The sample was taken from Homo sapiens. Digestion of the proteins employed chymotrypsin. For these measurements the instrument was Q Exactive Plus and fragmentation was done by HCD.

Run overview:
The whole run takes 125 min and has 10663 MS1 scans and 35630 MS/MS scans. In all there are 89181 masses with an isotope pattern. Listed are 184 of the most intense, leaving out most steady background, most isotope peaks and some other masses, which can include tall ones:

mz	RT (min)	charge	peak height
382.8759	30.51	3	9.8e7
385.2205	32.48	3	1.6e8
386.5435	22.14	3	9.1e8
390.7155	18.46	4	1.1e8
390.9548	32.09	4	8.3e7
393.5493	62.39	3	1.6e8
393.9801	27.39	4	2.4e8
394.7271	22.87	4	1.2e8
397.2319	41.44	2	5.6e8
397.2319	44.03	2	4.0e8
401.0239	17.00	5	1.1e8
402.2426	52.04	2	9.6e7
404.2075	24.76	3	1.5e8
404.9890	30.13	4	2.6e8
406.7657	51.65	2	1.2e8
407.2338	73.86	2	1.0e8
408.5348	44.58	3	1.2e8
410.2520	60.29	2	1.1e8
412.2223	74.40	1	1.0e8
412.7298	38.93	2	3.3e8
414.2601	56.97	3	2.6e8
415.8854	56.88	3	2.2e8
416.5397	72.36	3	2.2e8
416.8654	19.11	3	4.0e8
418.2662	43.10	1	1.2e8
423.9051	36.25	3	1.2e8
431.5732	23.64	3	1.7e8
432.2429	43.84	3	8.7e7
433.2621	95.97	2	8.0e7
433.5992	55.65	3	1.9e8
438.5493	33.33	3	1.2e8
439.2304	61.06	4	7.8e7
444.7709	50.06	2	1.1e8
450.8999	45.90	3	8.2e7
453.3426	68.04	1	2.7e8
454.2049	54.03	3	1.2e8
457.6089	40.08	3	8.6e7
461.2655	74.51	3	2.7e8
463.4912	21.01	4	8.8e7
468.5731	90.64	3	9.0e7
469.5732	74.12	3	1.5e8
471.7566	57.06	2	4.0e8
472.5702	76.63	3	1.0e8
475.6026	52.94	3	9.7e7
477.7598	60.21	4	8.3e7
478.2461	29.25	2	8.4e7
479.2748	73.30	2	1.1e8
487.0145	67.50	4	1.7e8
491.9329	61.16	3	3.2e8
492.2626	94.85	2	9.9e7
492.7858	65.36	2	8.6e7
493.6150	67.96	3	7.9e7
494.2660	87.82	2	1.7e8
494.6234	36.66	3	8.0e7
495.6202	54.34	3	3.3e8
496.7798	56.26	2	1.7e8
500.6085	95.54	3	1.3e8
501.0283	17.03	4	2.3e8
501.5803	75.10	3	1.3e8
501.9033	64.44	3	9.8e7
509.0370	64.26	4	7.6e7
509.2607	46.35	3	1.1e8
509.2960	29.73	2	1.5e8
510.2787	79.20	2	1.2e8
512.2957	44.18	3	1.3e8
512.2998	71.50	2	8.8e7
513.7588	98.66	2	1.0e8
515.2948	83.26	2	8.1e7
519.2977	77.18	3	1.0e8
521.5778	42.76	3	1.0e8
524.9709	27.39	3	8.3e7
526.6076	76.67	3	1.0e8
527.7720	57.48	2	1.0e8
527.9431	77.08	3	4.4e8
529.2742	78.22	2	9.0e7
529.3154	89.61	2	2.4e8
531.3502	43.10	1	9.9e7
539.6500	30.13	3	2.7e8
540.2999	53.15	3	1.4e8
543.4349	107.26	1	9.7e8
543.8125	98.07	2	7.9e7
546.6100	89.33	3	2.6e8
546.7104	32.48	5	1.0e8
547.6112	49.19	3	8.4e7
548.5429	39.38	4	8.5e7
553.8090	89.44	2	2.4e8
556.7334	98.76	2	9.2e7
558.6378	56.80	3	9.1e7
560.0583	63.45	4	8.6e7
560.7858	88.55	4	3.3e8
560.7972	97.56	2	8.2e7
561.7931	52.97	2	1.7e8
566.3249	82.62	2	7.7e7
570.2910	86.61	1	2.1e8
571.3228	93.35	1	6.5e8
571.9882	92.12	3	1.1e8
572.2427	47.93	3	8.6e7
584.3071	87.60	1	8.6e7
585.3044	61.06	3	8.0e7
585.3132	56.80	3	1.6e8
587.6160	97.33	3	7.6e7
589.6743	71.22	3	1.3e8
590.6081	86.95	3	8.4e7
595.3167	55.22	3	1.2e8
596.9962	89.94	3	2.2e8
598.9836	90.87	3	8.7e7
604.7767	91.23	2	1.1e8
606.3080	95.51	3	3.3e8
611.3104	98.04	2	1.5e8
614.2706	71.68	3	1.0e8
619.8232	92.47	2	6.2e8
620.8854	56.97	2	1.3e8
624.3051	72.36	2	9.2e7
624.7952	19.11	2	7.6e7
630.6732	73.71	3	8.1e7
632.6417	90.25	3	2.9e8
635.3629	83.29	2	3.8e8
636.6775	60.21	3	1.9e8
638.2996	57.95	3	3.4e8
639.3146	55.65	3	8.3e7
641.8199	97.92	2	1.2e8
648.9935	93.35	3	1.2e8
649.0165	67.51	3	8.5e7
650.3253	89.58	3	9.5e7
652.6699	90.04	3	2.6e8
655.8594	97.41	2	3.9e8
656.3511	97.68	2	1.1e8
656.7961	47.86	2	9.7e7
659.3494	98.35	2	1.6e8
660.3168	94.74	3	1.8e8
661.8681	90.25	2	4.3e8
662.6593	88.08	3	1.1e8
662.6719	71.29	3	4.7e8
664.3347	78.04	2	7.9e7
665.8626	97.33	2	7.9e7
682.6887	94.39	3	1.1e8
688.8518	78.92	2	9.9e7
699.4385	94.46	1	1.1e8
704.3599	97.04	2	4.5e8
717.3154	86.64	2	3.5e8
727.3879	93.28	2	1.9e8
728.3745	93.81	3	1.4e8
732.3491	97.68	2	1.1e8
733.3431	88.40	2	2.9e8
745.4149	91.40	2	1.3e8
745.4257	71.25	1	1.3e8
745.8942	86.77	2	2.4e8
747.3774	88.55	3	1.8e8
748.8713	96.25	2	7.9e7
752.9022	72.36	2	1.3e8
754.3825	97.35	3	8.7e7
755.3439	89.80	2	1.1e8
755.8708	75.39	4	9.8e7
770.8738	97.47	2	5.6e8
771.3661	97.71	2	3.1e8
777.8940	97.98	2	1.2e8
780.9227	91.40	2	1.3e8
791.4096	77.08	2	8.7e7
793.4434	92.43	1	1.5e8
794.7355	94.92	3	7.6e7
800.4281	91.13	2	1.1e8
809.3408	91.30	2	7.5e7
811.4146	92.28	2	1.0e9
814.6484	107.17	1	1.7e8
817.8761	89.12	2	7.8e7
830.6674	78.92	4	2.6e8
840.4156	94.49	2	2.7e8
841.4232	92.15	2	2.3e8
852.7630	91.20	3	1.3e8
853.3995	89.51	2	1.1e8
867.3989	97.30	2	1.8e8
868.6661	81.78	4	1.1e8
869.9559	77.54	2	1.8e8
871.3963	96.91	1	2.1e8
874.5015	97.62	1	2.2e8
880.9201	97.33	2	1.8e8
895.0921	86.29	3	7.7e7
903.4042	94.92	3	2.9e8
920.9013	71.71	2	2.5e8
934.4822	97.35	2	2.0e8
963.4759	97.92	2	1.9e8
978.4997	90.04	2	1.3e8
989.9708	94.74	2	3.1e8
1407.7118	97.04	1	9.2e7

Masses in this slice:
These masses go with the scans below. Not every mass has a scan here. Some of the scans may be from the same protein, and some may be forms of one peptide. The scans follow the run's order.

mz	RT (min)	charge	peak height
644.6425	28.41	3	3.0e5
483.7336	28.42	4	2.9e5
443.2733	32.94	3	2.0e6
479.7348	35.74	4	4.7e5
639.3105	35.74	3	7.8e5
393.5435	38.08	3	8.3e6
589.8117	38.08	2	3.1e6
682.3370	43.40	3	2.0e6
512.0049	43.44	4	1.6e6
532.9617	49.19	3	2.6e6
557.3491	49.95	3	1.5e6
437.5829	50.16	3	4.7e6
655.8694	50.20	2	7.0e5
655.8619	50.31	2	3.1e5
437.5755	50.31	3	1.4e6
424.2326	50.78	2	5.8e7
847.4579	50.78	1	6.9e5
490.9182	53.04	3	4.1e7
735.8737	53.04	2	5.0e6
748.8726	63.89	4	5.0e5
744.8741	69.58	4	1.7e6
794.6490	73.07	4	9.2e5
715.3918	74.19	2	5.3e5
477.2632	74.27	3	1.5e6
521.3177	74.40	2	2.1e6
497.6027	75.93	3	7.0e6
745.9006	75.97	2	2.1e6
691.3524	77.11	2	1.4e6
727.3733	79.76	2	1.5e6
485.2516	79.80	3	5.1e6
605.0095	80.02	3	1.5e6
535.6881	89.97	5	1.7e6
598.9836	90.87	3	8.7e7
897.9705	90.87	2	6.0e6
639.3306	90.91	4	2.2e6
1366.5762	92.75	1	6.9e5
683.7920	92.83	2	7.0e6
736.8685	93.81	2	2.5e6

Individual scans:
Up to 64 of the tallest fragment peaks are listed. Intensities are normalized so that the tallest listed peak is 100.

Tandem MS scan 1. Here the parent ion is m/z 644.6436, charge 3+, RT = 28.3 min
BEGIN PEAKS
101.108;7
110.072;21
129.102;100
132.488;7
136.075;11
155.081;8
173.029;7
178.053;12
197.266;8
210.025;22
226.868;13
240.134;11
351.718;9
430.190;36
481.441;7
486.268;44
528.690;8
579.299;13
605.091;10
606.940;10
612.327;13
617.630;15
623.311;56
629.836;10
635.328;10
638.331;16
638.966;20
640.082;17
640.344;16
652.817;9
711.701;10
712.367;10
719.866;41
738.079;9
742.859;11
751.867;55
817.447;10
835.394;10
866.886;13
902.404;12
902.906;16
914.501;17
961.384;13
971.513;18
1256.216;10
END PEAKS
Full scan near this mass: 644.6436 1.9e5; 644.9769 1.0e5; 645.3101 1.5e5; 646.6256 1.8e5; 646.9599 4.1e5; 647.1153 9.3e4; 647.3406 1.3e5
Peak identities:
351.718	y6²⁺
817.447	y7 +D
914.501	y8 +P
971.513	y9 +G
486.268	y9²⁺
579.299	y11²⁺ +GE
652.817	y12²⁺ +M[Oxidation]
751.867	y14²⁺ +PT
866.886	y16²⁺ +DD
902.404	y17²⁺ +A
430.190	b4
961.384	b9
719.866	y14-CH4SO²⁺
742.859	y14-H2O²⁺
101.108	a1
638.966	prec-NH3³⁺
902.906	y17²⁺ 13C
First choice: KADDPTM[Oxidation]GEGPDKARSQL - near certain
Protein: Syntaxin-binding protein 1 (STXBP1, P61764)

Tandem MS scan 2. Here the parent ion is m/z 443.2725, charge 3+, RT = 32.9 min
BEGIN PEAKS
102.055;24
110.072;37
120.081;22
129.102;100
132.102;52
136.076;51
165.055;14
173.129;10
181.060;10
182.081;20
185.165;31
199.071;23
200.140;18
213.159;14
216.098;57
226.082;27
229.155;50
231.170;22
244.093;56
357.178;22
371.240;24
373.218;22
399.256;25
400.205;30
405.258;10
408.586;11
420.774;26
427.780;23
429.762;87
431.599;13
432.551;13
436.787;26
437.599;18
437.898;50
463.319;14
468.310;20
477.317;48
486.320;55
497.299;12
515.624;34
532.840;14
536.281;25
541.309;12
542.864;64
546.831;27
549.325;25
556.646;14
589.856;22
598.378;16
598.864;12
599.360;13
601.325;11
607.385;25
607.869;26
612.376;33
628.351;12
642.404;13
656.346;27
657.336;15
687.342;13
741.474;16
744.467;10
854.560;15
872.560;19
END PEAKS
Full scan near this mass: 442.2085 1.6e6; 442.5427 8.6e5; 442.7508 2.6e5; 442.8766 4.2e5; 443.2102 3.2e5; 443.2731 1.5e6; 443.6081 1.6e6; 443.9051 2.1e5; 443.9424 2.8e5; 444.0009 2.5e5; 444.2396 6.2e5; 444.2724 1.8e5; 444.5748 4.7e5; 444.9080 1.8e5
Peak identities:
132.102	y1 +I
231.170	y2 +V
744.467	y7
872.560	y8 +K
436.787	y8²⁺
486.320	y9²⁺ +V
542.864	y10²⁺ +L
607.385	y11²⁺ +E
405.258	y11³⁺
244.093	b2 +NE
357.178	b3 +L
549.325	b10²⁺
598.864	b11²⁺ +V
213.159	y2-H2O
854.560	y8-H2O
427.780	y8-H2O²⁺
477.317	y9-H2O²⁺
598.378	y11-H2O²⁺
226.082	b2-H2O
589.856	b11-H2O²⁺
216.098	a2
437.599	prec-NH3³⁺
102.055	imm. E
599.360	b11²⁺ 13C
First choice: NELVKSRAAKVI - near certain
Protein: Syntaxin-binding protein 1 (STXBP1, P61764)

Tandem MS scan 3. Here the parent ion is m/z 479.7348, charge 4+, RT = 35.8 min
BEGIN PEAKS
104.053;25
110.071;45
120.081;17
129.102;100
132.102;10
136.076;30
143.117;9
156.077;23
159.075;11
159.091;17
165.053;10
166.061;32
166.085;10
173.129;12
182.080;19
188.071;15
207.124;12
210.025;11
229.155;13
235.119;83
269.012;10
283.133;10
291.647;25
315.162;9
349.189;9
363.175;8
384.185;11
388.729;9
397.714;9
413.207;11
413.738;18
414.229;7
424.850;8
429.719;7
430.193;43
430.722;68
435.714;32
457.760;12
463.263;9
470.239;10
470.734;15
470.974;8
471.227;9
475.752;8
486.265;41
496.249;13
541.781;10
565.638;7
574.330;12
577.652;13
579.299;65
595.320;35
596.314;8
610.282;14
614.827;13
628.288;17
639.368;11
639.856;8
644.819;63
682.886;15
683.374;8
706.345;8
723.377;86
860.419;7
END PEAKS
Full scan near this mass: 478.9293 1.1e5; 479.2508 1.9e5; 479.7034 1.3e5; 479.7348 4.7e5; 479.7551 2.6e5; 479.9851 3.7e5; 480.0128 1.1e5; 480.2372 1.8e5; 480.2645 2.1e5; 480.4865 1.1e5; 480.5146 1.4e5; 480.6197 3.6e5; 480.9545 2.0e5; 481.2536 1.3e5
Relative to scan 1, this peptide measures about 16.00 Da lighter. Recurring here: that scan's b4, y9²⁺ and y11²⁺. Moved by the same mass, divided by the ion's charge: scan 1's y12²⁺ to 644.819.
Peak identities:
132.102	y1 +L
574.330	y5
457.760	y8²⁺ +PDK
486.265	y9²⁺ +G
579.299	y11²⁺ +GE
644.819	y12²⁺ +M
496.249	y14³⁺ +PT
315.162	b3 +KAD
430.193	b4 +D
628.288	b6 +PT
541.781	y10-H2O²⁺
610.282	b6-H2O
104.053	imm. M
First choice: KADDPTMGEGPDKARSQL - very likely
Protein: Syntaxin-binding protein 1 (STXBP1, P61764)

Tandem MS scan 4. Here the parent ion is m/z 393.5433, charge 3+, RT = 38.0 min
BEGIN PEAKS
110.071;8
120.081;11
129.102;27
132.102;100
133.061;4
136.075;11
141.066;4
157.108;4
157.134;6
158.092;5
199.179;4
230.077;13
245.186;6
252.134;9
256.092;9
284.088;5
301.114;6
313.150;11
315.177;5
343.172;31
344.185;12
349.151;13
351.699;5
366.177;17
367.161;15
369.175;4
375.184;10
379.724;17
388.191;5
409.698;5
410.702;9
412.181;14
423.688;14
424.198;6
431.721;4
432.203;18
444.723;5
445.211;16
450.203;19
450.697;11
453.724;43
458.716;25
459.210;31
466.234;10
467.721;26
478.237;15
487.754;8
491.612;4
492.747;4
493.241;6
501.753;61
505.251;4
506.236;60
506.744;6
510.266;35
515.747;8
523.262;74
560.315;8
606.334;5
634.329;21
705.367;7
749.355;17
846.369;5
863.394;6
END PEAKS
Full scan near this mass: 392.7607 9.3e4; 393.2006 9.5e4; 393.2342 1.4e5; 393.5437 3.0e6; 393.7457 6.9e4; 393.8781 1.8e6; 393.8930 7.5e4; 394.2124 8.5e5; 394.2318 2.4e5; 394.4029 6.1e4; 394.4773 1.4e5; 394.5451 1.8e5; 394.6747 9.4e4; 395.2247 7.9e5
Peak identities:
132.102	y1 +L
245.186	y2 +L
343.172	b3 +RGE
506.236	b4 +Y
634.329	b5 +K
749.355	b6 +D
375.184	b6²⁺
863.394	b7 +N
432.203	b7²⁺
467.721	b8²⁺ +A
366.177	b6-H2O²⁺
846.369	b7-NH3
423.688	b7-NH3²⁺
458.716	b8-H2O²⁺
459.210	b8-NH3²⁺
515.747	b9-NH3²⁺
315.177	a3
478.237	a4
606.334	a5
230.077	internal DN
301.114	internal DNA
136.075	imm. Y
First choice: RGEYKDNALL - near certain
Protein: Syntaxin-binding protein 1 (STXBP1, P61764)

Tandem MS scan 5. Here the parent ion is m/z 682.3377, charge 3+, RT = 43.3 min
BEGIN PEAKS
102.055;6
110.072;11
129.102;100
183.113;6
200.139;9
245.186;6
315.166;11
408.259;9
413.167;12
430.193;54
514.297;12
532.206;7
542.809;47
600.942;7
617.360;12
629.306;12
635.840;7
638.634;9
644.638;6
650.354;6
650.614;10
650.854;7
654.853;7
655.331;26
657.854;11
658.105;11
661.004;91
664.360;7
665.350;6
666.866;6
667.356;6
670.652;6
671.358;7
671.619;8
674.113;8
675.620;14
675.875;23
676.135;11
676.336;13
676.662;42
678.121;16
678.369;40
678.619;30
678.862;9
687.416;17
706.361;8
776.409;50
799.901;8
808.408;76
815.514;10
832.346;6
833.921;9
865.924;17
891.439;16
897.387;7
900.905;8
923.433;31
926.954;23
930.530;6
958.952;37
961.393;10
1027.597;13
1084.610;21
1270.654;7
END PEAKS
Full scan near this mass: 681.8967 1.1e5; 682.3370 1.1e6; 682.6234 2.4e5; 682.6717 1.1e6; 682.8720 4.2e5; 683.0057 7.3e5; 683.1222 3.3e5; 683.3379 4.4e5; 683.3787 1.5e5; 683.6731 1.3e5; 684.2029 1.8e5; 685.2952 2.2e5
Relative to scan 1, the neutral mass is about 113.08 Da heavier. Shared peaks include scan 1's b4 and b9. Moved by the same mass, divided by the ion's charge: scan 1's y6²⁺ to 408.259 (y7²⁺ here), y7 to 930.530 (y8 here), y8 to 1027.597 (y9 here), y9 to 1084.610 (y10 here), y9²⁺ to 542.809 (y10²⁺ here).
Peak identities:
245.186	y2 +LL
687.416	y6
815.514	y7 +K
408.259	y7²⁺
930.530	y8 +D
1027.597	y9 +P
514.297	y9²⁺
1084.610	y10 +G
542.809	y10²⁺
635.840	y12²⁺ +GE
808.408	y15²⁺ +PTM[Oxidation]
865.924	y16²⁺ +D
923.433	y17²⁺ +D
958.952	y18²⁺ +A
200.139	b2 +KA
315.166	b3 +D
430.193	b4 +D
832.346	b8
961.393	b9 +E
900.905	b17²⁺
776.409	y15-CH4SO²⁺
799.901	y15-NH3²⁺
833.921	y16-CH4SO²⁺
891.439	y17-CH4SO²⁺
926.954	y18-CH4SO²⁺
183.113	b2-NH3
413.167	b4-NH3
661.004	prec-CH4SO³⁺
676.336	prec-H2O³⁺
676.662	prec-NH3³⁺
532.206	internal PTM[Oxidation]GE
102.055	imm. E
First choice: KADDPTM[Oxidation]GEGPDKARSQLL - near certain
Protein: Syntaxin-binding protein 1 (STXBP1, P61764)

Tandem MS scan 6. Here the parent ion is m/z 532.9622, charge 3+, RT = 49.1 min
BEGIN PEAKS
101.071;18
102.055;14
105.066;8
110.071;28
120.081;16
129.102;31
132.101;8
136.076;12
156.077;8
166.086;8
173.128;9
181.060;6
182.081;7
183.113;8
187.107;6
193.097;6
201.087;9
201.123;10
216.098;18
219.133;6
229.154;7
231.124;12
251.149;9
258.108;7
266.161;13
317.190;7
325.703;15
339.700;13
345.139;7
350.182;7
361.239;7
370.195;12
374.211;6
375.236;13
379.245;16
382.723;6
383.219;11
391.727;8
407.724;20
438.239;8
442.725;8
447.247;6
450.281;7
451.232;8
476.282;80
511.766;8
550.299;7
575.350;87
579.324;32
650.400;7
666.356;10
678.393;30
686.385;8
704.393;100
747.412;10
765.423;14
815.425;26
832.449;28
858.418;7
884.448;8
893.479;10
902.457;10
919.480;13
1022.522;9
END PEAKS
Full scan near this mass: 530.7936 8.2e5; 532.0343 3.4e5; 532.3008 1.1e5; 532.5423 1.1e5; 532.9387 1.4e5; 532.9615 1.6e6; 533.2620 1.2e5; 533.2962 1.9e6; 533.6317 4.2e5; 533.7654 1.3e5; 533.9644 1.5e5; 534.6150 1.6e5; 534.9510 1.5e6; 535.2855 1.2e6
Peak identities:
132.101	y1 +L
219.133	y2 +S
375.236	y3 +R
476.282	y4 +T
575.350	y5 +V
704.393	y6 +E
832.449	y7 +Q
919.480	y8 +S
666.356	y12²⁺
266.161	b2 +KH
379.245	b3 +I
450.281	b4 +A
579.324	b5 +E
678.393	b6 +V
339.700	b6²⁺
765.423	b7 +S
383.219	b7²⁺
893.479	b8 +Q
447.247	b8²⁺
1022.522	b9 +E
511.766	b9²⁺
201.123	y2-H2O
686.385	y6-H2O
815.425	y7-NH3
407.724	y7-H2O²⁺
902.457	y8-NH3
361.239	b3-H2O
747.412	b7-H2O
374.211	b7-H2O²⁺
438.239	b8-H2O²⁺
650.400	a6
187.107	internal VS
201.087	internal AE
216.098	internal SQ
251.149	internal HI
258.108	internal QE
345.139	internal SQE
451.232	internal HIAE
101.071	imm. Q
102.055	imm. E
110.071	imm. H
First choice: KHIAEVSQEVTRSL - near certain
Protein: Syntaxin-binding protein 1 (STXBP1, P61764)

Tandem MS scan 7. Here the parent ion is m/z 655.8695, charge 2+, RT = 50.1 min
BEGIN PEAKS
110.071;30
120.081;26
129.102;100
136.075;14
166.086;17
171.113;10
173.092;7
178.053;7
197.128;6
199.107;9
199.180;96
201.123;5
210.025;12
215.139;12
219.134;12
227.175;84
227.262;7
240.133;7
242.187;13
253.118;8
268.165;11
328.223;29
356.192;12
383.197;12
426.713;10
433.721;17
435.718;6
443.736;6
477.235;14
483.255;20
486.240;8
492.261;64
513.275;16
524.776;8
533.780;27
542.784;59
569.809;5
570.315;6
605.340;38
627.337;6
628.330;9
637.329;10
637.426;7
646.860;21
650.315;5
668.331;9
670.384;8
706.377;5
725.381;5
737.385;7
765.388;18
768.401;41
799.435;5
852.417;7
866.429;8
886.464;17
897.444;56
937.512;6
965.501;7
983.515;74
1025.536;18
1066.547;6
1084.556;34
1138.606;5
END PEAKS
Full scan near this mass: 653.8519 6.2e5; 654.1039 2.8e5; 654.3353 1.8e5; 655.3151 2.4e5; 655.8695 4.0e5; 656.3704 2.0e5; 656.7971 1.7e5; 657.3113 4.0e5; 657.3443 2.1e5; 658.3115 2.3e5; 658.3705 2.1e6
Peak identities:
219.134	y2 +SL
356.192	y3 +H
670.384	y6 +KSV
799.435	y7 +E
886.464	y8 +S
443.736	y8²⁺
983.515	y9 +P
492.261	y9²⁺
1084.556	y10 +T
542.784	y10²⁺
227.175	b2 +LI
328.223	b3 +T
201.123	y2-H2O
965.501	y9-H2O
483.255	y9-H2O²⁺
1066.547	y10-H2O
533.780	y10-H2O²⁺
199.180	a2
646.860	prec-H2O²⁺
171.113	internal TP-CO
197.128	internal IT-H2O
199.107	internal TP
215.139	internal IT
628.330	internal PSEKSV
110.071	imm. H
First choice: LITPSEKSVHSL - near certain
Protein: Syntaxin-binding protein 1 (STXBP1, P61764)

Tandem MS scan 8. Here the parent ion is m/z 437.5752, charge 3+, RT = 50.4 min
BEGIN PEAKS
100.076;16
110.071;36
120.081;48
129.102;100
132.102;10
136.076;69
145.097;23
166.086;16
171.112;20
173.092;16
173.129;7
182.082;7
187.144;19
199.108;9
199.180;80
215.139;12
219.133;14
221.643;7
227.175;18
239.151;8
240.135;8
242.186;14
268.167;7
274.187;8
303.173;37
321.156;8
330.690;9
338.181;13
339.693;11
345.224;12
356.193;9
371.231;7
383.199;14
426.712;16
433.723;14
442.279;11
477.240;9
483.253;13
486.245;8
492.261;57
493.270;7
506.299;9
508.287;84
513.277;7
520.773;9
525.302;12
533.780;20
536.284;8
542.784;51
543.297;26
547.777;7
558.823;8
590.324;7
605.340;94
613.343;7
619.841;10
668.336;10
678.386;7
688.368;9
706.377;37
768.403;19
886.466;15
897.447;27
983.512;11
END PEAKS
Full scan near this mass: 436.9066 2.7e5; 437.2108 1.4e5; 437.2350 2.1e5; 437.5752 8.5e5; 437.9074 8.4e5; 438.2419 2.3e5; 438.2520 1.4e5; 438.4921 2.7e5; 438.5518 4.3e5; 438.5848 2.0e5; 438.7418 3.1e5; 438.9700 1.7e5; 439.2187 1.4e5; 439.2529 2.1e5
Peak identities:
182.082	y1 +Y
338.181	y2 +R
508.287	y4 +AV
605.340	y5 +P
303.173	y5²⁺
768.403	y6 +Y
897.447	y7 +E
513.277	y8²⁺ +K
173.092	b2 +AT
706.377	b6
321.156	y2-NH3
268.167	b3-H2O
525.302	b5-H2O
688.368	b6-H2O
145.097	a2
678.386	a6
371.231	internal LKE
136.076	imm. Y
First choice: ATLKEYPAVRY - near certain
Protein: Syntaxin-binding protein 1 (STXBP1, P61764)

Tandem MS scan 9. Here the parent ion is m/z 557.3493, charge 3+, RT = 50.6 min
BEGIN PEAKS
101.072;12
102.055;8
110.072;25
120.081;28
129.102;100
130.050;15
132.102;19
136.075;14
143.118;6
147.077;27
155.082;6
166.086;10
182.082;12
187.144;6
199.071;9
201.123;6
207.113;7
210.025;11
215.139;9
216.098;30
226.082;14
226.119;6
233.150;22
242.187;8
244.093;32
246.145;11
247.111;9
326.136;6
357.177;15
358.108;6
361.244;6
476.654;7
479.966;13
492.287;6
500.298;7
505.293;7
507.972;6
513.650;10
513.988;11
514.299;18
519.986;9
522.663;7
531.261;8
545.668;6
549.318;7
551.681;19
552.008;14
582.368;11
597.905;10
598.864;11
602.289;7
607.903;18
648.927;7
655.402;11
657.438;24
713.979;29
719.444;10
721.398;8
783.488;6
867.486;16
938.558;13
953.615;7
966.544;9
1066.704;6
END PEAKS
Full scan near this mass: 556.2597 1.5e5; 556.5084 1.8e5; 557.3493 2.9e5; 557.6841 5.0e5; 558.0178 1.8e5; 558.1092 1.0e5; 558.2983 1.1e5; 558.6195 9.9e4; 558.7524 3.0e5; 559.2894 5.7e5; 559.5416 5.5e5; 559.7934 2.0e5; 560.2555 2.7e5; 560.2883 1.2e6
Against scan 2, the neutral mass is about 342.23 Da heavier. Recurring here: scan 2's b2, b3, b10²⁺, b11²⁺ and y1. Moved by the same mass, divided by the ion's charge: scan 2's y8²⁺ to 607.903 (y11²⁺ here), y9²⁺ to 657.438 (y12²⁺ here), y10²⁺ to 713.979 (y13²⁺ here).
Peak identities:
132.102	y1 +L
233.150	y2 +T
361.244	y3 +K
607.903	y11²⁺
657.438	y12²⁺ +V
713.979	y13²⁺ +L
244.093	b2 +NE
357.177	b3 +L
549.318	b10²⁺
598.864	b11²⁺ +V
655.402	b12²⁺ +I
719.444	b13²⁺ +K
215.139	y2-H2O
648.927	y12-NH3²⁺
226.082	b2-H2O
216.098	a2
551.681	prec-NH3³⁺
102.055	imm. E
First choice: NELVKSRAAKVIKTL - near certain
Protein: Syntaxin-binding protein 1 (STXBP1, P61764)

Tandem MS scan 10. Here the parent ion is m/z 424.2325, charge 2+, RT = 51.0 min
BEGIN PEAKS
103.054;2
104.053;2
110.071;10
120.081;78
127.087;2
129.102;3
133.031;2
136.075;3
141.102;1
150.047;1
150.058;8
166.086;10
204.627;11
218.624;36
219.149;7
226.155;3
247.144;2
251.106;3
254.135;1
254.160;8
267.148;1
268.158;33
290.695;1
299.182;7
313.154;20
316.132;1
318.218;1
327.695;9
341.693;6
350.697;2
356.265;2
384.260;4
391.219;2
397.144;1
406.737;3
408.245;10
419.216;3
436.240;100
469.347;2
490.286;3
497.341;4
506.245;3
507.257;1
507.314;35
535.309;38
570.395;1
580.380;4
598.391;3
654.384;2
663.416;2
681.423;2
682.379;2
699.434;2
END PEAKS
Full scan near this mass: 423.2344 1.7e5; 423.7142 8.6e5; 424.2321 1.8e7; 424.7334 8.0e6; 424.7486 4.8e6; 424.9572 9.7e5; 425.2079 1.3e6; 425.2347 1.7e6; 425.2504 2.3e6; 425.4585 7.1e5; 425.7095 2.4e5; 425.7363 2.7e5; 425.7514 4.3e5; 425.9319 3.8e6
Peak identities:
166.086	y1 +F
313.154	y2 +F
299.182	b3 +RAA
436.240	b4 +H
218.624	b4²⁺
535.309	b5 +V
268.158	b5²⁺
682.379	b6 +F
341.693	b6²⁺
419.216	b4-NH3
408.245	a4
507.314	a5
654.384	a6
219.149	internal VF-CO
247.144	internal VF
110.071	imm. H
120.081	imm. F
First choice: RAAHVFF - very likely
Protein: Syntaxin-binding protein 1 (STXBP1, P61764)

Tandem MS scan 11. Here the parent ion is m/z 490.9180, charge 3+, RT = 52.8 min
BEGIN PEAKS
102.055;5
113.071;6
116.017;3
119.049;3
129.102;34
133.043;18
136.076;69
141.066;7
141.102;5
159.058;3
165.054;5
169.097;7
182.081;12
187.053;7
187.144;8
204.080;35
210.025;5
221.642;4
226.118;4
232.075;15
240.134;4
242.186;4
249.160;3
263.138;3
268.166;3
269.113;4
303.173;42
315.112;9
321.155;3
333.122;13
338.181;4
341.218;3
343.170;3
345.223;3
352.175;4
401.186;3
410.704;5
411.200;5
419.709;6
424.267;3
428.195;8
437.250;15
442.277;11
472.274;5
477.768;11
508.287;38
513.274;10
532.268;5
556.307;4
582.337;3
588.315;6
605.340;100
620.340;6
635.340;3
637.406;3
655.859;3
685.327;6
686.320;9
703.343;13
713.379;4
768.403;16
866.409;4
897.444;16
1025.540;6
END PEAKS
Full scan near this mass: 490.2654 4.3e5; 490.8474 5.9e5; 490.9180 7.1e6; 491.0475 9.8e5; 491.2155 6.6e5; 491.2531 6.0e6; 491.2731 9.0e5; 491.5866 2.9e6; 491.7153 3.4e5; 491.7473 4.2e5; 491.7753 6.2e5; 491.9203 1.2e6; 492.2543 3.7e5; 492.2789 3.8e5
Relative to scan 8, the neutral mass is about 160.03 Da heavier. Recurring here: scan 8's y1, y2, y4, y5, y5²⁺, y6, y7 and y8²⁺. Shifted by that mass: that scan's b2 to 333.122 (b3 here), b6 to 866.409 (b7 here).
Peak identities:
182.081	y1 +Y
338.181	y2 +R
437.250	y3 +V
508.287	y4 +A
605.340	y5 +P
303.173	y5²⁺
768.403	y6 +Y
897.444	y7 +E
1025.540	y8 +K
513.274	y8²⁺
620.340	y10²⁺ +TL
655.859	y11²⁺ +A
232.075	b2 +C[Carbamidomethyl]A
333.122	b3 +T
703.343	b6 +LKE
352.175	b6²⁺
866.409	b7 +Y
321.155	y2-NH3
588.315	y5-NH3
315.112	b3-H2O
428.195	b4-H2O
685.327	b6-H2O
686.320	b6-NH3
343.170	b6-H2O²⁺
133.043	a1
204.080	a2
141.102	internal PA-CO
169.097	internal PA
242.186	internal LK
268.166	internal PAV
424.267	internal PAVR
472.274	internal TLKE
102.055	imm. E
136.076	imm. Y
First choice: C[Carbamidomethyl]ATLKEYPAVRY - near certain
Protein: Syntaxin-binding protein 1 (STXBP1, P61764)

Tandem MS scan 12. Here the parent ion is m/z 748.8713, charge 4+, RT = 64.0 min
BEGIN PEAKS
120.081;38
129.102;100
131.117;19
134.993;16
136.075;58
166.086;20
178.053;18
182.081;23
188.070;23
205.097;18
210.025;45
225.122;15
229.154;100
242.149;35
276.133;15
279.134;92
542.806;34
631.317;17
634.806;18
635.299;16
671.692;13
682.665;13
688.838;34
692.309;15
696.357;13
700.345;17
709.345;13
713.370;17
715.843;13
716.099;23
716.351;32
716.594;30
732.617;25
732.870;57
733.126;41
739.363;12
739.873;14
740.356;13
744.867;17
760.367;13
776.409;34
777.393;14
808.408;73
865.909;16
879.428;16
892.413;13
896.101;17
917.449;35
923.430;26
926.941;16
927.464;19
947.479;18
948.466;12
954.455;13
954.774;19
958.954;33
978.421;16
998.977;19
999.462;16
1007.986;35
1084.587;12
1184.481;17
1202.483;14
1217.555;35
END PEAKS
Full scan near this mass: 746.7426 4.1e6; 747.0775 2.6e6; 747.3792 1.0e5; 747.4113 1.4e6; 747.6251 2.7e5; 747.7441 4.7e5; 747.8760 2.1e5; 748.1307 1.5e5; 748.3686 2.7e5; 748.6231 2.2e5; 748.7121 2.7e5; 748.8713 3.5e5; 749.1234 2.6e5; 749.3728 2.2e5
Peak identities:
542.806	y10²⁺
709.345	y13²⁺ +M[Oxidation]GE
808.408	y15²⁺ +PT
865.909	y16²⁺ +D
923.430	y17²⁺ +D
958.954	y18²⁺ +A
760.367	y21³⁺ +AYK
917.449	y25³⁺
242.149	b2 +IQ
713.370	b6
947.479	b8 +AY
631.317	b11²⁺ +KAD
688.838	b12²⁺ +D
954.455	b17²⁺
700.345	y13-H2O²⁺
776.409	y15-CH4SO²⁺
225.122	b2-NH3
696.357	b6-NH3
732.617	prec-CH4SO⁴⁺
136.075	imm. Y
732.870	prec-CH4SO⁴⁺ 13C
733.126	prec-CH4SO⁴⁺ 13C2
First choice: IQDKLDAYKADDPTM[Oxidation]GEGPDKARSQLL picked at isotope +1 - very likely
Protein: Syntaxin-binding protein 1 (STXBP1, P61764)

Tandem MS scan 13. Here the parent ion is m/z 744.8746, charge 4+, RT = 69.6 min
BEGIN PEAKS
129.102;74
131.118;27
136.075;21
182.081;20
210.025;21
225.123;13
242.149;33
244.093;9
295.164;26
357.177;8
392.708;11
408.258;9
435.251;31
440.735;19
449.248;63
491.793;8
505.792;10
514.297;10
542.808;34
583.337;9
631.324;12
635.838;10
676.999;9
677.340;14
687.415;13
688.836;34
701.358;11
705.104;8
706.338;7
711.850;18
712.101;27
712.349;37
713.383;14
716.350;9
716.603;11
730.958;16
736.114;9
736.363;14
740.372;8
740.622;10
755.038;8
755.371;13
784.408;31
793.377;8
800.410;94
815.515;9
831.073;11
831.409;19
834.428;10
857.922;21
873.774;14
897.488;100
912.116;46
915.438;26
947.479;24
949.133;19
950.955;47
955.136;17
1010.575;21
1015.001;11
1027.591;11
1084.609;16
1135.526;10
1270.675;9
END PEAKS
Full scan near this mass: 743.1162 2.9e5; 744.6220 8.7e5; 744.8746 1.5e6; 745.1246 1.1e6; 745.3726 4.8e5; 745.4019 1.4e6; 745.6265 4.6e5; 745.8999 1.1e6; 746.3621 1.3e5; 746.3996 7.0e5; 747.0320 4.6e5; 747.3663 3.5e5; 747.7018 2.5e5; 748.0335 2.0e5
Peak identities:
687.415	y6
815.515	y7 +K
408.258	y7²⁺
1027.591	y9 +PD
514.297	y9²⁺
1084.609	y10 +G
542.808	y10²⁺
1270.675	y12 +GE
635.838	y12²⁺
701.358	y13²⁺ +M
800.410	y15²⁺ +PT
857.922	y16²⁺ +D
915.438	y17²⁺ +D
950.955	y18²⁺ +A
1015.001	y19²⁺ +K
676.999	y19³⁺
755.038	y21³⁺ +AY
793.377	y22³⁺ +D
831.073	y23³⁺ +L
873.774	y24³⁺ +K
912.116	y25³⁺ +D
716.350	y26⁴⁺ +Q
242.149	b2 +IQ
357.177	b3 +D
713.383	b6 +KLD
947.479	b8 +AY
631.324	b11²⁺ +KAD
688.836	b12²⁺ +D
225.123	b2-NH3
740.372	prec-NH3⁴⁺
244.093	internal QD
136.075	imm. Y
716.603	y26⁴⁺ 13C
740.622	prec-NH3⁴⁺ 13C
755.371	y21³⁺ 13C
831.409	y23³⁺ 13C
First choice: IQDKLDAYKADDPTMGEGPDKARSQLL picked at isotope +1 - near certain
Protein: Syntaxin-binding protein 1 (STXBP1, P61764)

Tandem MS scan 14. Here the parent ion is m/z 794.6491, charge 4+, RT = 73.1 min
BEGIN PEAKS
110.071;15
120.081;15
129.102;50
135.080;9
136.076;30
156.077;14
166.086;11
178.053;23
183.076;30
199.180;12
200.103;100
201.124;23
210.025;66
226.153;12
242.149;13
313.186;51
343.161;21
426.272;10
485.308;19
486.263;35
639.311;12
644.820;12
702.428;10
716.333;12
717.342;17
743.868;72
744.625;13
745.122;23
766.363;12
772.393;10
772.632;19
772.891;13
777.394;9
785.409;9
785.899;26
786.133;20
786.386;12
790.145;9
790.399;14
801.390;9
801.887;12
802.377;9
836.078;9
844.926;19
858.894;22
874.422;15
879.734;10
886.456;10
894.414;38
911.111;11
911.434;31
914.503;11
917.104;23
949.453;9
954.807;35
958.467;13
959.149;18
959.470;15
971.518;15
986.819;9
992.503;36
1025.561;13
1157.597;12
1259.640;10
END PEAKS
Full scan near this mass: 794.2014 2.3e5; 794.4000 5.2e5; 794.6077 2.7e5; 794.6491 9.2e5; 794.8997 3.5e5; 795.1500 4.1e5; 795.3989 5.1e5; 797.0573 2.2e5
Peak identities:
702.428	y6
914.503	y8 +PD
971.518	y9 +G
486.263	y9²⁺
1157.597	y11 +GE
644.820	y12²⁺ +M
743.868	y14²⁺ +PT
801.390	y15²⁺ +D
858.894	y16²⁺ +D
894.414	y17²⁺ +A
958.467	y18²⁺ +K
639.311	y18³⁺
717.342	y20³⁺ +AY
836.078	y23³⁺ +KLD
874.422	y24³⁺ +D
917.104	y25³⁺ +Q
954.807	y26³⁺ +I
992.503	y27³⁺ +L
744.625	y27⁴⁺
200.103	b2 +AQ
313.186	b3 +L
426.272	b4 +I
1025.561	b9
844.926	b15²⁺
242.149	y2-H2O
949.453	y18-H2O²⁺
183.076	b2-NH3
790.145	prec-NH3⁴⁺
136.076	imm. Y
790.399	prec-NH3⁴⁺ 13C
801.887	y15²⁺ 13C
First choice: AQLIQDKLDAYKADDPTMGEGPDKARSQL picked at isotope +1 - near certain
Protein: Syntaxin-binding protein 1 (STXBP1, P61764)

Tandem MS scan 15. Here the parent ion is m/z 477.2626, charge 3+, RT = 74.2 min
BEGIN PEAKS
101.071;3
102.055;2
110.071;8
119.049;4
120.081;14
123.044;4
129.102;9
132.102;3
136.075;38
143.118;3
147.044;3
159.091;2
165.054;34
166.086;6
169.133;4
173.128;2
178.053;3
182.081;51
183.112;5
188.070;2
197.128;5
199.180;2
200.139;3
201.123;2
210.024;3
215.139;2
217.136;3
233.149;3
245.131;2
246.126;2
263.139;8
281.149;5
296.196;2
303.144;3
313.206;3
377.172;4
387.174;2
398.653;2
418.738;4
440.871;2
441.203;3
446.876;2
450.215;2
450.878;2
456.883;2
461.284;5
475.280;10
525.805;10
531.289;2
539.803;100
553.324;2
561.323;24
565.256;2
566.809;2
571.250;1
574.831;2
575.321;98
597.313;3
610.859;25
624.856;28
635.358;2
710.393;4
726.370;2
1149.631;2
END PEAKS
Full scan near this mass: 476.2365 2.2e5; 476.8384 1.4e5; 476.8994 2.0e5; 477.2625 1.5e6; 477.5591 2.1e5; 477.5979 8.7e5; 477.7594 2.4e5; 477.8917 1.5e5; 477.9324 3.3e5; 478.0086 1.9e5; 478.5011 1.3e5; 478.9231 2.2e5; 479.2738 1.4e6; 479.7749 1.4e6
Peak identities:
182.081	y1 +Y
281.149	y2 +V
313.206	b2 +RR
418.738	b7²⁺
475.280	b8²⁺ +L
539.803	b9²⁺ +E
1149.631	b10 +A
575.321	b10²⁺
624.856	b11²⁺ +V
263.139	y2-H2O
635.358	b5-NH3
531.289	b9-NH3²⁺
566.809	b10-NH3²⁺
173.128	internal SL-CO
183.112	internal SL-H2O
201.123	internal SL
102.055	imm. E
136.075	imm. Y
First choice: RREPLPSLEAVY - near certain
Protein: Syntaxin-binding protein 1 (STXBP1, P61764)

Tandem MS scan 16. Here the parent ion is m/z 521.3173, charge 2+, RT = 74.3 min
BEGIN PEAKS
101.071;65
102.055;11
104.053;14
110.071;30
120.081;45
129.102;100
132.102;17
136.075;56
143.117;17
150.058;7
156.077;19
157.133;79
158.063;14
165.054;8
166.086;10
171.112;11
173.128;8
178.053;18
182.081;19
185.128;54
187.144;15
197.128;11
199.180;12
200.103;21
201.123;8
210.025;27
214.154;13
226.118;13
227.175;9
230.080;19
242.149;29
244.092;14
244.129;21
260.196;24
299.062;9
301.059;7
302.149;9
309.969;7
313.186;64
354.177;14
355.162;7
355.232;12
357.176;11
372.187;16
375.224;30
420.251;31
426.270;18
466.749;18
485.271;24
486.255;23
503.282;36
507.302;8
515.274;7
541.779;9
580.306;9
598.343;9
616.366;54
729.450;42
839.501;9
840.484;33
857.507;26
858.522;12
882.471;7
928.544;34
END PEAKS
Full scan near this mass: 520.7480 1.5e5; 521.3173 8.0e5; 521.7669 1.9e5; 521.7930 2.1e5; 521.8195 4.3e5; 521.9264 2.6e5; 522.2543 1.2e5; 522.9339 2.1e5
Peak identities:
132.102	y1 +L
260.196	y2 +K
375.224	y3 +D
503.282	y4 +Q
616.366	y5 +I
729.450	y6 +L
857.507	y7 +Q
928.544	y8 +A
185.128	b2 +LA
313.186	b3 +Q
426.270	b4 +L
485.271	y4-H2O
486.255	y4-NH3
839.501	y7-H2O
840.484	y7-NH3
420.251	y7-H2O²⁺
157.133	a2
199.180	internal LI-CO
200.103	internal AQ
214.154	internal QL-CO
227.175	internal LI
242.149	internal QL
244.092	internal QD
244.129	internal DK
355.232	internal QLI
357.176	internal IQD
372.187	internal QDK
101.071	imm. Q
First choice: LAQLIQDKL - near certain
Protein: Syntaxin-binding protein 1 (STXBP1, P61764)

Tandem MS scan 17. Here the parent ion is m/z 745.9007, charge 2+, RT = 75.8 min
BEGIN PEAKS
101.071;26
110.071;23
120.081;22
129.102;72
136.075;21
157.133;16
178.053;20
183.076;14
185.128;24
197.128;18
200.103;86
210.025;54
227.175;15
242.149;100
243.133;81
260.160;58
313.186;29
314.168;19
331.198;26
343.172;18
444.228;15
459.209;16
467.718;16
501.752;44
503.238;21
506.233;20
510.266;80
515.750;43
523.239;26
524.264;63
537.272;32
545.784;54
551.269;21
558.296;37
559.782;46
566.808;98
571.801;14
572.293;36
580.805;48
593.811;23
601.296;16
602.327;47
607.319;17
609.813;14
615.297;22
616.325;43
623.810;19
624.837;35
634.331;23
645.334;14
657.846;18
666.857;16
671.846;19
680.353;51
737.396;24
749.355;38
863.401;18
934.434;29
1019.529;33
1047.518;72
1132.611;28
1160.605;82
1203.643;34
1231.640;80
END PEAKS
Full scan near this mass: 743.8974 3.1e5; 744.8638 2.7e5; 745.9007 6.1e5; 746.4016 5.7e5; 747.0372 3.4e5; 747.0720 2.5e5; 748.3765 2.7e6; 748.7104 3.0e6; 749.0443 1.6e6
Relative to scan 4, the neutral mass is about 312.18 Da heavier. Shared peaks include that scan's b3, b4, b5, b6, b7 and b8²⁺.
Peak identities:
260.160	y2 +QL
331.198	y3 +A
343.172	b3 +RGE
506.233	b4 +Y
634.331	b5 +K
749.355	b6 +D
863.401	b7 +N
934.434	b8 +A
467.718	b8²⁺
1047.518	b9 +L
524.264	b9²⁺
1160.605	b10 +L
580.805	b10²⁺
1231.640	b11 +A
616.325	b11²⁺
680.353	b12²⁺ +Q
242.149	y2-H2O
243.133	y2-NH3
313.186	y3-H2O
314.168	y3-NH3
459.209	b8-NH3²⁺
515.750	b9-NH3²⁺
571.801	b10-H2O²⁺
572.293	b10-NH3²⁺
607.319	b11-H2O²⁺
671.846	b12-NH3²⁺
1019.529	a9
1132.611	a10
1203.643	a11
157.133	internal AL-CO
185.128	internal AL
200.103	internal AQ
227.175	internal LL
101.071	imm. Q
136.075	imm. Y
First choice: RGEYKDNALLAQL - near certain
Protein: Syntaxin-binding protein 1 (STXBP1, P61764)

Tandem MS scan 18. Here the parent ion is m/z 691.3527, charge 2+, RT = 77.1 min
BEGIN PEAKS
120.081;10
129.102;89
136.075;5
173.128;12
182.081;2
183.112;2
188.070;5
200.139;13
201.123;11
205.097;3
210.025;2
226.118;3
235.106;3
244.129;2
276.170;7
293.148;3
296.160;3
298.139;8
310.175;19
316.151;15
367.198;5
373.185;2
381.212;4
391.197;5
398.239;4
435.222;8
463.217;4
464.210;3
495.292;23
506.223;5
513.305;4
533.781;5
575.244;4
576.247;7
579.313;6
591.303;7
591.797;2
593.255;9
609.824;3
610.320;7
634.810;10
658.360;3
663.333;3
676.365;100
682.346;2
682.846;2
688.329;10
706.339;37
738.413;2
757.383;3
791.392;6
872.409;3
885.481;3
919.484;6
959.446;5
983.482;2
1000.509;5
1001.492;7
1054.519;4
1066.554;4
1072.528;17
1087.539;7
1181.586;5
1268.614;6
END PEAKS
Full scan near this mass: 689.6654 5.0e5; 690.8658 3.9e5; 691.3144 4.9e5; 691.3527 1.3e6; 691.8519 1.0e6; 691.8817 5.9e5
Peak identities:
182.081	y1 +Y
310.175	y2 +K
381.212	y3 +A
579.313	y5 +PT
676.365	y6 +P
791.392	y7 +D
919.484	y8 +K
1066.554	y9 +F
533.781	y9²⁺
1181.586	y10 +D
1268.614	y11 +S
634.810	y11²⁺
201.123	b2 +IS
316.151	b3 +D
463.217	b4 +F
706.339	b6 +KD
1001.492	b9 +PPT
1072.528	b10 +A
293.148	y2-NH3
658.360	y6-H2O
183.112	b2-H2O
298.139	b3-H2O
688.329	b6-H2O
983.482	b9-H2O
1054.519	b10-H2O
173.128	a2
435.222	a4
682.346	prec-H2O²⁺
200.139	internal AK
244.129	internal KD
276.170	internal FK
296.160	internal PPT
367.198	internal PPTA
391.197	internal DFK
398.239	internal PTAK
495.292	internal PPTAK
506.223	internal DFKD
120.081	imm. F
136.075	imm. Y
682.846	prec-H2O²⁺ 13C
First choice: ISDFKDPPTAKY - near certain
Protein: Syntaxin-binding protein 1 (STXBP1, P61764)

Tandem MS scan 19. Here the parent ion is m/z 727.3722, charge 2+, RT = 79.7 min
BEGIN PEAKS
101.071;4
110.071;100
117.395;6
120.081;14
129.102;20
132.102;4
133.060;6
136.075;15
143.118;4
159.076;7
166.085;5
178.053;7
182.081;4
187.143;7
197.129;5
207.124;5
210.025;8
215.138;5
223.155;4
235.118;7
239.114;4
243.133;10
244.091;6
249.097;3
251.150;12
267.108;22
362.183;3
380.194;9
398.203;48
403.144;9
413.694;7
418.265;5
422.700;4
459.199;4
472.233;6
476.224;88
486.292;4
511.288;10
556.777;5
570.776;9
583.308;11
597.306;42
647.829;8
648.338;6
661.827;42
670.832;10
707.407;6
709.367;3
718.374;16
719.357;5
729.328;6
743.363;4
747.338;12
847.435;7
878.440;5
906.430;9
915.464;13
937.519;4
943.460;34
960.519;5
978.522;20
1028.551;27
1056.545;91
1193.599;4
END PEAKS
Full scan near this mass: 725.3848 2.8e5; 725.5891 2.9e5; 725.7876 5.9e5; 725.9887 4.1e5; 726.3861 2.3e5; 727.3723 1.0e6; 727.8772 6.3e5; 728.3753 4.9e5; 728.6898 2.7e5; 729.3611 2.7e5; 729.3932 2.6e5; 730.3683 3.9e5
Peak identities:
132.102	y1 +L
398.203	y3 +HE
511.288	y4 +L
707.407	y6 +PV
978.522	y9 +PSS
476.224	b4
747.338	b7 +PSS
422.700	b8²⁺ +P
943.460	b9 +V
472.233	b9²⁺
1056.545	b10 +L
1193.599	b11 +H
597.306	b11²⁺
661.827	b12²⁺ +E
243.133	y2-H2O
380.194	y3-H2O
960.519	y9-H2O
459.199	b4-NH3
729.328	b7-H2O
413.694	b8-H2O²⁺
915.464	a9
1028.551	a10
718.374	prec-H2O²⁺
197.129	internal PV
223.155	internal LH-CO
239.114	internal HE-CO
249.097	internal HE-H2O
251.150	internal LH
267.108	internal HE
110.071	imm. H
120.081	imm. F
First choice: RGFDPSSPVLHEL - near certain
Protein: Syntaxin-binding protein 1 (STXBP1, P61764)

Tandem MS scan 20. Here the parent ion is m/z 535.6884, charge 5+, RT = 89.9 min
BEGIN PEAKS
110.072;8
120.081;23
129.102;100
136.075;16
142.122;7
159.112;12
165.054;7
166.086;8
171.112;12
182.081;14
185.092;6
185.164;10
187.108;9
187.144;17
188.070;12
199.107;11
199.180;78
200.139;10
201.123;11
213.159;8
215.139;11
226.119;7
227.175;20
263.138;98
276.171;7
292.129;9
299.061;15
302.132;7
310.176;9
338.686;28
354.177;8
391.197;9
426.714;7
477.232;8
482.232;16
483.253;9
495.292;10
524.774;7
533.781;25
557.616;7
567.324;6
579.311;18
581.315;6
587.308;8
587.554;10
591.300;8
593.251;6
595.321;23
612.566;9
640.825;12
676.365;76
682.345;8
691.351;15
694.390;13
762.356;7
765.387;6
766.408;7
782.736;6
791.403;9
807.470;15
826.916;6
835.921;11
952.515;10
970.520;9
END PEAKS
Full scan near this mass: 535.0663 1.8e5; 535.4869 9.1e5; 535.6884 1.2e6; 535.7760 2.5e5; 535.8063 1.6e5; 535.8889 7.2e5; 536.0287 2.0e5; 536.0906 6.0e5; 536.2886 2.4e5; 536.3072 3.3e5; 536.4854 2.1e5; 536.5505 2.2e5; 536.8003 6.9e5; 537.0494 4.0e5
Peak identities:
182.081	y1 +Y
310.176	y2 +K
579.311	y5 +PTA
676.365	y6 +P
338.686	y6²⁺
533.781	y9²⁺ +FKD
591.300	y10²⁺ +D
691.351	y12²⁺ +IS
782.736	y21³⁺
227.175	b2 +LI
524.774	y9-H2O²⁺
682.345	y12-H2O²⁺
581.315	b11-H2O²⁺
199.180	a2
391.197	internal DFK
495.292	internal PPTAK
110.072	imm. H
120.081	imm. F
136.075	imm. Y
First choice: LITPSEKSVHSLISDFKDPPTAKY picked at isotope +1 - very likely
Protein: Syntaxin-binding protein 1 (STXBP1, P61764)

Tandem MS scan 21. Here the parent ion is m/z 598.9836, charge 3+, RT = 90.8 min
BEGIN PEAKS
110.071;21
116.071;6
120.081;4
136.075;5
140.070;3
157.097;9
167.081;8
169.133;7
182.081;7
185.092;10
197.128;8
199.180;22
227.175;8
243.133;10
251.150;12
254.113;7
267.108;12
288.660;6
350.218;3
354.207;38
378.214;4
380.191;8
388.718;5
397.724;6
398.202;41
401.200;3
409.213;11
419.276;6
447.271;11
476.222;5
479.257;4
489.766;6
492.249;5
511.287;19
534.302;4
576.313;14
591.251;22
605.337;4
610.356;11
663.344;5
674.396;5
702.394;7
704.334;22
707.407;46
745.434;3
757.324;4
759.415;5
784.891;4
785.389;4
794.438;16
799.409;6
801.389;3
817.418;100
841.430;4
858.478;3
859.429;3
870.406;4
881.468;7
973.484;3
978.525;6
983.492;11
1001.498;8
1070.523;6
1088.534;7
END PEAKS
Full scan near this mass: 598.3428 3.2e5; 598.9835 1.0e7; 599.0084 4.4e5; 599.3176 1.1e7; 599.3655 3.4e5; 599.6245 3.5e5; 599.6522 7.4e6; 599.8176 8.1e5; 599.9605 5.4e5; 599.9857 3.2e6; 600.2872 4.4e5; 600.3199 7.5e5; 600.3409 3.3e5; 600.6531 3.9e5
Against scan 19, the neutral mass is about 341.20 Da heavier. Shared peaks include that scan's y3, y4, y6 and y9. Shifted by that mass: scan 19's b4 to 817.418 (b7 here), b7 to 1088.534 (b10 here).
Peak identities:
398.202	y3 +HEL
511.287	y4 +L
610.356	y5 +V
707.407	y6 +P
354.207	y6²⁺
794.438	y7 +S
397.724	y7²⁺
881.468	y8 +S
978.525	y9 +P
489.766	y9²⁺
784.891	y14²⁺
841.430	y15²⁺ +L
227.175	b2 +IL
702.394	b6
817.418	b7 +D
409.213	b7²⁺
1001.498	b9 +PS
1088.534	b10 +S
243.133	y2-H2O
380.191	y3-H2O
388.718	y7-H2O²⁺
799.409	b7-H2O
983.492	b9-H2O
492.249	b9-H2O²⁺
1070.523	b10-H2O
199.180	a2
674.396	a6
157.097	internal PS-CO
167.081	internal PS-H2O
169.133	internal PV-CO
185.092	internal PS
197.128	internal PV
251.150	internal LH
267.108	internal HE
350.218	internal VLH
447.271	internal PVLH
476.222	internal DRGF
479.257	internal VLHE
576.313	internal PVLHE
110.071	imm. H
120.081	imm. F
785.389	y14²⁺ 13C
First choice: ILDRGFDPSSPVLHEL - near certain
Protein: Syntaxin-binding protein 1 (STXBP1, P61764)

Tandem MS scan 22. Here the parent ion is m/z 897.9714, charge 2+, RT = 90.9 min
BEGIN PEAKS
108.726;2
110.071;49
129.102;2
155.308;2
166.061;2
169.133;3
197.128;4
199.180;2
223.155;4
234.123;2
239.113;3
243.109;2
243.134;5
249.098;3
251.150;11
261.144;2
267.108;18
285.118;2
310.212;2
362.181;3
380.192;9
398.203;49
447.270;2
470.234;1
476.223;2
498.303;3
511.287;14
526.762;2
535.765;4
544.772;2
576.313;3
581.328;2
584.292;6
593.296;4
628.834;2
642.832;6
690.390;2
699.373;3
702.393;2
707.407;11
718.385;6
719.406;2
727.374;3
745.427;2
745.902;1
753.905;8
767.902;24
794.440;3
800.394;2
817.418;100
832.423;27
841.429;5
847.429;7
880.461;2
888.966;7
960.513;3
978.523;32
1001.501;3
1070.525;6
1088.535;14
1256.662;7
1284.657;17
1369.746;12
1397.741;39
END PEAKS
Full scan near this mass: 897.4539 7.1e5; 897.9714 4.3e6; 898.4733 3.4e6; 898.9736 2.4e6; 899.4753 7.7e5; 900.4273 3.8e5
The same neutral mass as scan 21, at another charge and at about the same time. Recurring here: that scan's b9, b10, y3, y4, y6, y7, y9 and y15²⁺.
Peak identities:
261.144	y2 +EL
398.203	y3 +H
511.287	y4 +L
707.407	y6 +PV
794.440	y7 +S
978.523	y9 +PS
727.374	y13²⁺
841.429	y15²⁺ +LD
498.303	b4
702.393	b6 +GF
817.418	b7 +D
1001.501	b9 +PS
1088.535	b10 +S
544.772	b10²⁺
593.296	b11²⁺ +P
1284.657	b12 +V
642.832	b12²⁺
1397.741	b13 +L
699.373	b13²⁺
767.902	b14²⁺ +H
832.423	b15²⁺ +E
243.134	y2-H2O
380.192	y3-H2O
960.513	y9-H2O
800.394	b7-NH3
1070.525	b10-H2O
535.765	b10-H2O²⁺
584.292	b11-H2O²⁺
199.180	a2
1256.662	a12
1369.746	a13
888.966	prec-H2O²⁺
169.133	internal PV-CO
197.128	internal PV
223.155	internal LH-CO
239.113	internal HE-CO
249.098	internal HE-H2O
251.150	internal LH
267.108	internal HE
310.212	internal PVL
447.270	internal PVLH
476.223	internal DRGF
576.313	internal PVLHE
581.328	internal PSSPVL
110.071	imm. H
First choice: ILDRGFDPSSPVLHEL - near certain
Protein: Syntaxin-binding protein 1 (STXBP1, P61764)

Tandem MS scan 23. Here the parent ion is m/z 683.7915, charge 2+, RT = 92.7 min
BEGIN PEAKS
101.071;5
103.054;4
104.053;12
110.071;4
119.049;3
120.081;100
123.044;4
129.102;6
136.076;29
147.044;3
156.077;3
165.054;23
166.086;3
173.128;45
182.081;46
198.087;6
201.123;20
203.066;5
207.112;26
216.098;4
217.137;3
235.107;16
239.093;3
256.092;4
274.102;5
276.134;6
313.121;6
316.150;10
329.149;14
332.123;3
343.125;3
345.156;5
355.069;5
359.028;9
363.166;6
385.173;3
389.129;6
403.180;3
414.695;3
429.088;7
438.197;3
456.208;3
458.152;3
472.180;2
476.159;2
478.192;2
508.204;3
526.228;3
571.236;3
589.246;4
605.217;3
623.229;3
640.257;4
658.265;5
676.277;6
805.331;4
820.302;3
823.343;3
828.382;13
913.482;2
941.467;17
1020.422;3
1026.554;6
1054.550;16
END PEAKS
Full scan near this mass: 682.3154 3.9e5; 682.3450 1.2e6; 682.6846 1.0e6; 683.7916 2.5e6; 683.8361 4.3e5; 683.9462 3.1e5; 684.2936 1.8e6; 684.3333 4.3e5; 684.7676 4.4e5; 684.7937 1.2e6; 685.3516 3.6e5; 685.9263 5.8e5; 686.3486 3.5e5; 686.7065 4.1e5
Peak identities:
182.081	y1 +Y
329.149	y2 +F
201.123	b2 +SL
316.150	b3 +D
403.180	b4 +S
589.246	b6 +AD
676.277	b7 +S
823.343	b8 +F
526.228	y4-H2O
385.173	b4-H2O
456.208	b5-H2O
571.236	b6-H2O
658.265	b7-H2O
805.331	b8-H2O
1020.422	b10-H2O
173.128	a2
198.087	internal QS-H2O
203.066	internal DS
207.112	internal SF-CO
216.098	internal QS
235.107	internal SF
256.092	internal DSA-H2O
274.102	internal DSA
276.134	internal FQ
345.156	internal SFQ-H2O
363.166	internal SFQ
389.129	internal DSAD
478.192	internal DSFQ
101.071	imm. Q
120.081	imm. F
136.076	imm. Y
First choice: SLDSADSFQSFY - near certain
Protein: Syntaxin-binding protein 1 (STXBP1, P61764)

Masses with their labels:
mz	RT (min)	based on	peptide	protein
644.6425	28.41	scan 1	KADDPTM[Oxidation]GEGPDKARSQL	STXBP1
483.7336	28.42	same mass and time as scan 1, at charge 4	KADDPTM[Oxidation]GEGPDKARSQL	STXBP1
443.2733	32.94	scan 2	NELVKSRAAKVI	STXBP1
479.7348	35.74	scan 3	KADDPTMGEGPDKARSQL	STXBP1
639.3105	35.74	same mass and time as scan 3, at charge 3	KADDPTMGEGPDKARSQL	STXBP1
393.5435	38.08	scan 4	RGEYKDNALL	STXBP1
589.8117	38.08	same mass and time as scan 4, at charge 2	RGEYKDNALL	STXBP1
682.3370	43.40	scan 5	KADDPTM[Oxidation]GEGPDKARSQLL	STXBP1
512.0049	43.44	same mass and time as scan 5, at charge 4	KADDPTM[Oxidation]GEGPDKARSQLL	STXBP1
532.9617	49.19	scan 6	KHIAEVSQEVTRSL	STXBP1
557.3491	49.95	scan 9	NELVKSRAAKVIKTL	STXBP1
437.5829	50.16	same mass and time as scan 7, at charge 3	LITPSEKSVHSL	STXBP1
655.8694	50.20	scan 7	LITPSEKSVHSL	STXBP1
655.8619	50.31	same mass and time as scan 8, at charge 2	ATLKEYPAVRY	STXBP1
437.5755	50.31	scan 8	ATLKEYPAVRY	STXBP1
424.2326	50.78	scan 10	RAAHVFF	STXBP1
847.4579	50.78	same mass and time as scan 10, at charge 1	RAAHVFF	STXBP1
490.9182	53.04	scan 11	C[Carbamidomethyl]ATLKEYPAVRY	STXBP1
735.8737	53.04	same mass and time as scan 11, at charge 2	C[Carbamidomethyl]ATLKEYPAVRY	STXBP1
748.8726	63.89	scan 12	IQDKLDAYKADDPTM[Oxidation]GEGPDKARSQLL picked at isotope +1	STXBP1
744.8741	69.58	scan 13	IQDKLDAYKADDPTMGEGPDKARSQLL picked at isotope +1	STXBP1
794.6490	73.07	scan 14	AQLIQDKLDAYKADDPTMGEGPDKARSQL picked at isotope +1	STXBP1
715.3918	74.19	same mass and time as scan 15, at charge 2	RREPLPSLEAVY	STXBP1
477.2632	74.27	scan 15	RREPLPSLEAVY	STXBP1
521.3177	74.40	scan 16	LAQLIQDKL	STXBP1
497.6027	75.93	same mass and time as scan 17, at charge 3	RGEYKDNALLAQL	STXBP1
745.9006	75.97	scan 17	RGEYKDNALLAQL	STXBP1
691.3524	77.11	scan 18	ISDFKDPPTAKY	STXBP1
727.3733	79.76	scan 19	RGFDPSSPVLHEL	STXBP1
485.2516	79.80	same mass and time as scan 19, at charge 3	RGFDPSSPVLHEL	STXBP1
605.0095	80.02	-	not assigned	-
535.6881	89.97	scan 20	LITPSEKSVHSLISDFKDPPTAKY picked at isotope +1	STXBP1
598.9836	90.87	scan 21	ILDRGFDPSSPVLHEL	STXBP1
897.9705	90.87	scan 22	ILDRGFDPSSPVLHEL	STXBP1
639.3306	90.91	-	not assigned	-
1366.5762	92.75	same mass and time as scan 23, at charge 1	SLDSADSFQSFY	STXBP1
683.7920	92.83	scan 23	SLDSADSFQSFY	STXBP1
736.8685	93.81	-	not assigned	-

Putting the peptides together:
- Scans 1, 2, 3, 4, 5, 6, 7, 8, 9, 10, 11, 12, 13, 14, 15, 16, 17, 18, 19, 20, 21, 22 and 23: 20 peptides of Syntaxin-binding protein 1 (STXBP1, P61764). These scans cover residues 64-106, 116-130, 146-157, 180-247 and 294-307 of its 594 residues.